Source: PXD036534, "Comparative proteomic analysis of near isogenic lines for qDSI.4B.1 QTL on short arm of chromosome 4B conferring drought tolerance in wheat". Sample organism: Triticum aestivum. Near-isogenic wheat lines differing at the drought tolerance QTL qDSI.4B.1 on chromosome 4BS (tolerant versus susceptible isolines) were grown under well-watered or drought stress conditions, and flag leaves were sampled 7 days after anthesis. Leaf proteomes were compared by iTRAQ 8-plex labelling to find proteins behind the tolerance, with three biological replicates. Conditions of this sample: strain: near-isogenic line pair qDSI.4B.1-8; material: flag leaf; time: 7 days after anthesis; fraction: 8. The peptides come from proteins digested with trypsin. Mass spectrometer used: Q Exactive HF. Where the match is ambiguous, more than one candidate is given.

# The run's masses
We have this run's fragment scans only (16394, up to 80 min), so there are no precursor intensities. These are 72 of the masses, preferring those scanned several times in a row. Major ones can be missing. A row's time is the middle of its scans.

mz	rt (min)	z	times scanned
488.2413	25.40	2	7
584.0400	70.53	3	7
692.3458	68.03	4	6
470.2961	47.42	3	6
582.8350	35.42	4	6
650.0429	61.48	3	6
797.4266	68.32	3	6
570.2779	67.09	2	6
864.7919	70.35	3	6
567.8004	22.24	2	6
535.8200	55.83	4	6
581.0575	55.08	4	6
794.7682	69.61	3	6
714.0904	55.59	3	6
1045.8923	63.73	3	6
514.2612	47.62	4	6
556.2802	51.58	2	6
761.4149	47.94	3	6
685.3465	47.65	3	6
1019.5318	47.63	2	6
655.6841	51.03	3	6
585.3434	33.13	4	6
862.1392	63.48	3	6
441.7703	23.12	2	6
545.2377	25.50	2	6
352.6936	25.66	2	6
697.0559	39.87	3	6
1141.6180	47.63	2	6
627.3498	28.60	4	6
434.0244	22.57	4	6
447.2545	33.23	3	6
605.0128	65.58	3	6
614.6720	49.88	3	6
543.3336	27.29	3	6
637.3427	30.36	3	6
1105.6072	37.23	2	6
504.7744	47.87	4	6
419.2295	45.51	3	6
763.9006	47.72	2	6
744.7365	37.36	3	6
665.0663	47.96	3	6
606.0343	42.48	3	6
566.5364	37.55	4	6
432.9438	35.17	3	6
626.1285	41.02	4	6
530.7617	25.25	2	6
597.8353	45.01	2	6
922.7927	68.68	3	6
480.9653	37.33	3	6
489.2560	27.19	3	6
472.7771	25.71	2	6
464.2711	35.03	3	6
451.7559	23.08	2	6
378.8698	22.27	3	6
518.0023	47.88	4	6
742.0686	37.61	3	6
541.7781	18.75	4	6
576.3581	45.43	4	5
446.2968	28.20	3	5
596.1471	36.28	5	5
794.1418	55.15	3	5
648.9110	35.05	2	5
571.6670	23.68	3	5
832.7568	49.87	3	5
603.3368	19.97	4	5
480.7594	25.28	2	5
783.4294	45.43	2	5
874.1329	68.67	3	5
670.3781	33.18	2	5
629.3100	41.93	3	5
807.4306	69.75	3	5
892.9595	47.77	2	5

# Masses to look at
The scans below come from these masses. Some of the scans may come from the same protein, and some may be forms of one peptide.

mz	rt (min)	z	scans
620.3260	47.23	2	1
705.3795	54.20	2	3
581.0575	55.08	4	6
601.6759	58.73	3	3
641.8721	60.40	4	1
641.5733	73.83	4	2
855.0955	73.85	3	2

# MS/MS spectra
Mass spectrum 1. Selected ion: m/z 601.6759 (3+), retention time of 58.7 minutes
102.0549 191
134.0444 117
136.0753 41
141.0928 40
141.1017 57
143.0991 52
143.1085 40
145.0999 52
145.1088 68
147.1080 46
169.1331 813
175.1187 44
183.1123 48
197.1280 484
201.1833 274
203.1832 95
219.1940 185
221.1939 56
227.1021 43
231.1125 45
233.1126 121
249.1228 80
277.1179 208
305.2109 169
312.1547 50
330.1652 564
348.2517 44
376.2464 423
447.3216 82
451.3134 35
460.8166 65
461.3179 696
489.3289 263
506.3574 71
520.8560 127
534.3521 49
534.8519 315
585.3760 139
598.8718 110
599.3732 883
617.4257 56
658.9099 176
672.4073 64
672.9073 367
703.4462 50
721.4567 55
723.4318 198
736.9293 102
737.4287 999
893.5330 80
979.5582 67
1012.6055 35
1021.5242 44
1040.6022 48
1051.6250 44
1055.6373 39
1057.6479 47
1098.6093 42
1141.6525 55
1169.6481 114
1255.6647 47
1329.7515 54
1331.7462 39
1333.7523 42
Peak labels:
134.0444	y1
233.1126	y2
330.1652	y3
376.2464	b1
489.3289	b2
461.3179	b3²⁺
534.8519	b4²⁺
599.3732	b5²⁺
672.9073	b6²⁺
737.4287	b7²⁺
312.1547	y3-H2O
348.2517	a1
169.1331	int. PV-CO
197.1280	int. PV
227.1021	int. EP
249.1228	int. FE-CO
277.1179	int. FE
102.0549	Imm-E
305.2109	intact tag
Candidate sequences:
1) (itraq8)-AIK(itraq8)FEFEPVD: very strong

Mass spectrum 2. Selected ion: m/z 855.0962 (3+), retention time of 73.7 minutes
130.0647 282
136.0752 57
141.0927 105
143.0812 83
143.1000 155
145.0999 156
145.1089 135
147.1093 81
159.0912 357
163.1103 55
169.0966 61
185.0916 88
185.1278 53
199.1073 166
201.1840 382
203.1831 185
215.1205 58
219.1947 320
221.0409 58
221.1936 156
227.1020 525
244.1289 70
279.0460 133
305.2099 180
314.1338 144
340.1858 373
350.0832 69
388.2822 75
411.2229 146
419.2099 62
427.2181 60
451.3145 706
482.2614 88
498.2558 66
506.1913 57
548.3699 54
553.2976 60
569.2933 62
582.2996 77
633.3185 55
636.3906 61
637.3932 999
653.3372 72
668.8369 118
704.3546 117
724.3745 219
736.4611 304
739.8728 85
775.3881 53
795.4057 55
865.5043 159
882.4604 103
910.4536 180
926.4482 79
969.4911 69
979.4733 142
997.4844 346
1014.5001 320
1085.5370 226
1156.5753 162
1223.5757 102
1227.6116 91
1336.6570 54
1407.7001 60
Peak labels:
451.3145	y1
637.3932	y2
736.4611	y3
865.5043	y4
1014.5001	y5
1085.5370	y6
1156.5753	y7
1227.6116	y8
143.0812	b2
724.3745	b4
910.4536	b5
997.4844	b6
1223.5757	b8
1336.6570	b9
668.8369	b9²⁺
1407.7001	b10
704.3546	b10²⁺
739.8728	b11²⁺
775.3881	b12²⁺
979.4733	b6-H2O
882.4604	a5
969.4911	a6
185.0916	int. SP
185.1278	int. LA
199.1073	int. PE-CO
221.0409	int. AC(mmts)
227.1020	int. PE
279.0460	int. C(mmts)E
314.1338	int. SPE
340.1858	int. PEL
350.0832	int. AC(mmts)E
411.2229	int. PELA
427.2181	int. SPEL
482.2614	int. PELAA
553.2976	int. PELAAA
582.2996	int. C(mmts)K(itraq8)
653.3372	int. AC(mmts)K(itraq8)
159.0912	Imm-W
305.2099	intact tag
Candidate sequences:
1) AAC(mmts)K(itraq8)WSPELAAAC(mmts)EVWK(itraq8): very strong

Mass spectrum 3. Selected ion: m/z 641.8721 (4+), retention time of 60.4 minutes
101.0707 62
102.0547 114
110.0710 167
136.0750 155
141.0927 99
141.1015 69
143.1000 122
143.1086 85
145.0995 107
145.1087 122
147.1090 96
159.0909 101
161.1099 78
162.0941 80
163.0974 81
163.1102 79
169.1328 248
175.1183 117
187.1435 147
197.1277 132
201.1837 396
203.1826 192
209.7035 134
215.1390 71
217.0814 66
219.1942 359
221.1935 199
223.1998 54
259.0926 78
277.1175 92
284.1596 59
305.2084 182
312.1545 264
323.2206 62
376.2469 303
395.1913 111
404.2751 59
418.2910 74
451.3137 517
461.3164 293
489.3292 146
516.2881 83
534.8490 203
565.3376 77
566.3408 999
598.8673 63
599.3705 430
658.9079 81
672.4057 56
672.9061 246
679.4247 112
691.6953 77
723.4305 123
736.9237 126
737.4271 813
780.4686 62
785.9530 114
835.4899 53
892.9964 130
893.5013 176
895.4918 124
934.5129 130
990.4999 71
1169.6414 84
Relative to scan 1, this peptide measures about 761.45 Da heavier. Recurring here: that scan's b1, b2, b3²⁺, b4²⁺, b5²⁺, b6²⁺ and b7²⁺. Moved by the same mass: scan 1's y1 to 895.4918 (y5 here).
Peak labels:
451.3137	y1
566.3408	y2
679.4247	y3
780.4686	y4
895.4918	y5
376.2469	b1
489.3292	b2
461.3164	b3²⁺
534.8490	b4²⁺
599.3705	b5²⁺
672.9061	b6²⁺
737.4271	b7²⁺
785.9530	b8²⁺
835.4899	b9²⁺
892.9964	b10²⁺
934.5129	b11-H2O²⁺
169.1328	int. PV-CO
187.1435	int. TI-CO
197.1277	int. PV
215.1390	int. TI
217.0814	int. DT
277.1175	int. FE
312.1545	int. PVD
102.0547	Imm-E
305.2084	intact tag
893.5013	b10²⁺ iso1
Candidate sequences:
1) (itraq8)-AIK(itraq8)FEFEPVDTIDK(itraq8): very strong

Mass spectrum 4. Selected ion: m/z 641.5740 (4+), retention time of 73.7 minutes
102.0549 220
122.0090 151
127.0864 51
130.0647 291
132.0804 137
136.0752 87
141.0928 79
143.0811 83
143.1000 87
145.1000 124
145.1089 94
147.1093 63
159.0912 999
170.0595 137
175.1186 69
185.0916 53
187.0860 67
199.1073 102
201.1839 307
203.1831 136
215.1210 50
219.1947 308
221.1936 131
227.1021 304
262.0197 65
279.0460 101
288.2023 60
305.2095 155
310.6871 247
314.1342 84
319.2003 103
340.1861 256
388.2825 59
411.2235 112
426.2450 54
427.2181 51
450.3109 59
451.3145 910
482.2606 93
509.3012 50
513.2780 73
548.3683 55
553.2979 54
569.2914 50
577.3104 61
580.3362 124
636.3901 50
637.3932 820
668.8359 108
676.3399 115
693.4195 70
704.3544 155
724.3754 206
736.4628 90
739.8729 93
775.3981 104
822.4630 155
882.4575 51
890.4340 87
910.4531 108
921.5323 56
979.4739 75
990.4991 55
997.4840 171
Same neutral mass as scan 2, at another charge and at about the same time. Shared peaks include scan 2's b6, b9²⁺, b10²⁺, b11²⁺, b12²⁺, y1, y2 and y3.
Peak labels:
451.3145	y1
637.3932	y2
319.2003	y2²⁺
736.4628	y3
143.0811	b2
724.3754	b4
910.4531	b5
997.4840	b6
668.8359	b9²⁺
704.3544	b10²⁺
739.8729	b11²⁺
775.3981	b12²⁺
310.6871	y2-NH3²⁺
979.4739	b6-H2O
882.4575	a5
185.0916	int. SP
199.1073	int. PE-CO
227.1021	int. PE
279.0460	int. C(mmts)E
314.1342	int. SPE
340.1861	int. PEL
411.2235	int. PELA
427.2181	int. SPEL
482.2606	int. PELAA
553.2979	int. PELAAA
102.0549	Imm-E
159.0912	Imm-W
305.2095	intact tag
Candidate sequences:
1) AAC(mmts)K(itraq8)WSPELAAAC(mmts)EVWK(itraq8): very strong

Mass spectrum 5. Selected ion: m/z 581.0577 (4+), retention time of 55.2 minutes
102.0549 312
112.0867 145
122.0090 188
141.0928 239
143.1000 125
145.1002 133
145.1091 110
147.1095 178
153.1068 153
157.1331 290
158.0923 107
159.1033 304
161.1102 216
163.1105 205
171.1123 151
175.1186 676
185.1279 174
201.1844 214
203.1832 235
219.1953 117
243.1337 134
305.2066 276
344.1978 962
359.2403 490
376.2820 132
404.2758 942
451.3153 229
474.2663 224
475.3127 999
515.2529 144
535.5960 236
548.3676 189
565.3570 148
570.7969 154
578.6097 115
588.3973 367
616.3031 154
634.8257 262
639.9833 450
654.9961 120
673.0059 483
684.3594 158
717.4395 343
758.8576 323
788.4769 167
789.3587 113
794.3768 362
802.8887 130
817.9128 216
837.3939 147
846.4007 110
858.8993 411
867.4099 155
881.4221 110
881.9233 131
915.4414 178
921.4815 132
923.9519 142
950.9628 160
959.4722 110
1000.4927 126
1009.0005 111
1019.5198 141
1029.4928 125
Peak labels:
175.1186	y1
359.2403	y3
474.2663	y4
344.1978	y6²⁺
802.8887	y14²⁺
535.5960	y14³⁺
867.4099	y15²⁺
578.6097	y15³⁺
923.9519	y16²⁺
616.3031	y16³⁺
959.4722	y17²⁺
639.9833	y17³⁺
404.2758	b1
475.3127	b2
588.3973	b3
717.4395	b4
788.4769	b5
817.9128	b12²⁺
654.9961	b15³⁺
158.0923	y1-NH3
570.7969	y10-NH3²⁺
634.8257	y11-NH3²⁺
684.3594	y12-NH3²⁺
758.8576	y13-NH3²⁺
794.3768	y14-NH3²⁺
858.8993	y15-NH3²⁺
915.4414	y16-NH3²⁺
950.9628	y17-NH3²⁺
376.2820	a1
157.1331	int. AL-CO
185.1279	int. AL
243.1337	int. LE
102.0549	Imm-E
112.0867	Imm-R-NH3
Candidate sequences:
1) (itraq8)-VALEAC(mmts)VQARNEGRDLAR: very strong

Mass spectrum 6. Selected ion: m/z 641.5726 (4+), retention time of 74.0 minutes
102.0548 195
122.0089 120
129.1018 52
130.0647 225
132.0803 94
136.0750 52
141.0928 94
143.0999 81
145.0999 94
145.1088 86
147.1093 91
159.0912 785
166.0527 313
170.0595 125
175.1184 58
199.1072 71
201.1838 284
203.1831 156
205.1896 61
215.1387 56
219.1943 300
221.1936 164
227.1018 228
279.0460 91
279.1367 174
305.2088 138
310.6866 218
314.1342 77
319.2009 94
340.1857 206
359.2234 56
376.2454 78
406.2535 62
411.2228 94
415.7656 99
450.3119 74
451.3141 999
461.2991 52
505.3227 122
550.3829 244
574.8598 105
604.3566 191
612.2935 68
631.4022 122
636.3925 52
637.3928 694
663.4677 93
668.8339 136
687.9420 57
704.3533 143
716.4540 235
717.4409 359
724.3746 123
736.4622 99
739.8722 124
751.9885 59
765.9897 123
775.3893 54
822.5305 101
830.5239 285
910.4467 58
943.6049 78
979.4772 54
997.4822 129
Same neutral mass as scan 2, at another charge and at about the same time. Recurring here: scan 2's b6, b9²⁺, b10²⁺, b11²⁺, b12²⁺, y1, y2 and y3.
Peak labels:
451.3141	y1
637.3928	y2
319.2009	y2²⁺
736.4622	y3
724.3746	b4
910.4467	b5
997.4822	b6
612.2935	b8²⁺
668.8339	b9²⁺
704.3533	b10²⁺
739.8722	b11²⁺
775.3893	b12²⁺
310.6866	y2-NH3²⁺
979.4772	b6-H2O
314.1342	int. SPE
340.1857	int. PEL
411.2228	int. PELA
102.0548	Imm-E
159.0912	Imm-W
305.2088	intact tag
Candidate sequences:
1) AAC(mmts)K(itraq8)WSPELAAAC(mmts)EVWK(itraq8): very strong

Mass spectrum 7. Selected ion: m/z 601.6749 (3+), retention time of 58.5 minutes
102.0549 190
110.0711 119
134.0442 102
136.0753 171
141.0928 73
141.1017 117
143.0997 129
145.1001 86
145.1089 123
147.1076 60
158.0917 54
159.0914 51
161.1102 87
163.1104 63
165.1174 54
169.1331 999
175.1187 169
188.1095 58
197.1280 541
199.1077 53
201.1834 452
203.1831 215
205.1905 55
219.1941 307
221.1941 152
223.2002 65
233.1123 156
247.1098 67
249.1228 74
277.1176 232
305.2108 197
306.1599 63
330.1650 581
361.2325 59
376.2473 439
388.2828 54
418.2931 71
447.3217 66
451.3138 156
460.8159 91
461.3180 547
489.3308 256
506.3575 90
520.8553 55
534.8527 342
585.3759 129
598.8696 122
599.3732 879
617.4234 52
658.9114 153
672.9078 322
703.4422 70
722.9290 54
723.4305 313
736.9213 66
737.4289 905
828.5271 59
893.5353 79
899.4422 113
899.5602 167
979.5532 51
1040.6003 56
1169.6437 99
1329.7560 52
Same precursor as scan 1 and at about the same time. Recurring here: scan 1's b3²⁺, b4²⁺, b5²⁺, b6²⁺, b7²⁺, y1, y2 and y3.
Peak labels:
134.0442	y1
233.1123	y2
330.1650	y3
376.2473	b1
489.3308	b2
461.3180	b3²⁺
534.8527	b4²⁺
599.3732	b5²⁺
672.9078	b6²⁺
737.4289	b7²⁺
102.0549	Imm-E
305.2108	intact tag
Candidate sequences:
1) (itraq8)-AIK(itraq8)FEFEPVD: very strong

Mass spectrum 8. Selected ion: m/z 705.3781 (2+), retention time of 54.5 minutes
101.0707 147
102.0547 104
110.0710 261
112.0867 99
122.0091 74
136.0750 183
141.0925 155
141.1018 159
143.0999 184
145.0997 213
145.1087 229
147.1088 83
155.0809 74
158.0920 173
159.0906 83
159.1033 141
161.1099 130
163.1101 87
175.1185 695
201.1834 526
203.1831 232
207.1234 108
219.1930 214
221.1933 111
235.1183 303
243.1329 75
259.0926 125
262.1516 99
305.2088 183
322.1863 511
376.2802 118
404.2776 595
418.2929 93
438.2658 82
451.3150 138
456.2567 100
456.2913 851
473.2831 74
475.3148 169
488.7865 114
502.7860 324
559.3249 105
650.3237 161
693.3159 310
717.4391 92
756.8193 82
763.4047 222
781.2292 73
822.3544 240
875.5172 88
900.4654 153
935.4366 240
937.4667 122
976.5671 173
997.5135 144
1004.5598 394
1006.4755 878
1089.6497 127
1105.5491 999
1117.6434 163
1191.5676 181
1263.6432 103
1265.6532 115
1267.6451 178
Against scan 5, the neutral mass is about 911.46 Da lighter. Shared peaks include that scan's b1, b2, b4 and y1.
Peak labels:
175.1185	y1
473.2831	y4
693.3159	y6
822.3544	y7
935.4366	y8
1006.4755	y9
404.2776	b1
475.3148	b2
717.4391	b4
937.4667	b6
158.0920	y1-NH3
456.2567	y4-NH3
376.2802	a1
101.0707	Imm-Q
102.0547	Imm-E
112.0867	Imm-R-NH3
305.2088	intact tag
Candidate sequences:
1) (itraq8)-VALEAC(mmts)VQAR: very strong

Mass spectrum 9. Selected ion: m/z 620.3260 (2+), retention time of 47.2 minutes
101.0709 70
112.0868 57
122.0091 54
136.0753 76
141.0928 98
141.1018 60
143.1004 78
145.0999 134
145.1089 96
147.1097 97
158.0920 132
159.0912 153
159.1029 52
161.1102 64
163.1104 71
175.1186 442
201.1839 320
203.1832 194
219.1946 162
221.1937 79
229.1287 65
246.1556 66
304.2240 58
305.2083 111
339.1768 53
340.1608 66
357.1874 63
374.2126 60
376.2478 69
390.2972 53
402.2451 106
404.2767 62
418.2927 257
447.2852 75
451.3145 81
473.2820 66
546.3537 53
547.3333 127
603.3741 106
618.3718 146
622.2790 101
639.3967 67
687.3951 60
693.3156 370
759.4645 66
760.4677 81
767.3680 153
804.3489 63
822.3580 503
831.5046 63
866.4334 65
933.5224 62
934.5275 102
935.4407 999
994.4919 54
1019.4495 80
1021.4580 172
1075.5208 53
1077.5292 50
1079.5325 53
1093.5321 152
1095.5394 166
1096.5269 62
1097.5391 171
Relative to scan 8, this peptide measures about 170.10 Da lighter. The peaks in common include that scan's y1, y4, y6 and y7. Moved by the same mass: scan 8's b4 to 547.3333 (b2 here), b6 to 767.3680 (b4 here).
Peak labels:
175.1186	y1
246.1556	y2
374.2126	y3
473.2820	y4
622.2790	y5
693.3156	y6
822.3580	y7
418.2927	b1
547.3333	b2
618.3718	b3
767.3680	b4
866.4334	b5
994.4919	b6
158.0920	y1-NH3
229.1287	y2-NH3
357.1874	y3-NH3
804.3489	y7-H2O
390.2972	a1
101.0709	Imm-Q
112.0868	Imm-R-NH3
305.2083	intact tag
Candidate sequences:
1) (itraq8)-LEAC(mmts)VQAR: very strong

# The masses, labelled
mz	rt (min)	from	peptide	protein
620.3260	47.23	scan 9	(itraq8)-LEAC(mmts)VQAR	rbcL
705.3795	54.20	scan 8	(itraq8)-VALEAC(mmts)VQAR	rbcL
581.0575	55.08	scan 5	(itraq8)-VALEAC(mmts)VQARNEGRDLAR	rbcL
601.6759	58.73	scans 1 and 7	(itraq8)-AIK(itraq8)FEFEPVD	rbcL
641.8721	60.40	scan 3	(itraq8)-AIK(itraq8)FEFEPVDTIDK(itraq8)	rbcL
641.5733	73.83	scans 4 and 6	AAC(mmts)K(itraq8)WSPELAAAC(mmts)EVWK(itraq8)	rbcL
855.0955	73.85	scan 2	AAC(mmts)K(itraq8)WSPELAAAC(mmts)EVWK(itraq8)	rbcL

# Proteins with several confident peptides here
- Scans 1, 2, 3, 4, 5, 6, 7, 8 and 9: 6 peptides of Ribulose bisphosphate carboxylase large chain (rbcL, P11383). These scans cover residues 422-439 and 447-477 of its 477 residues.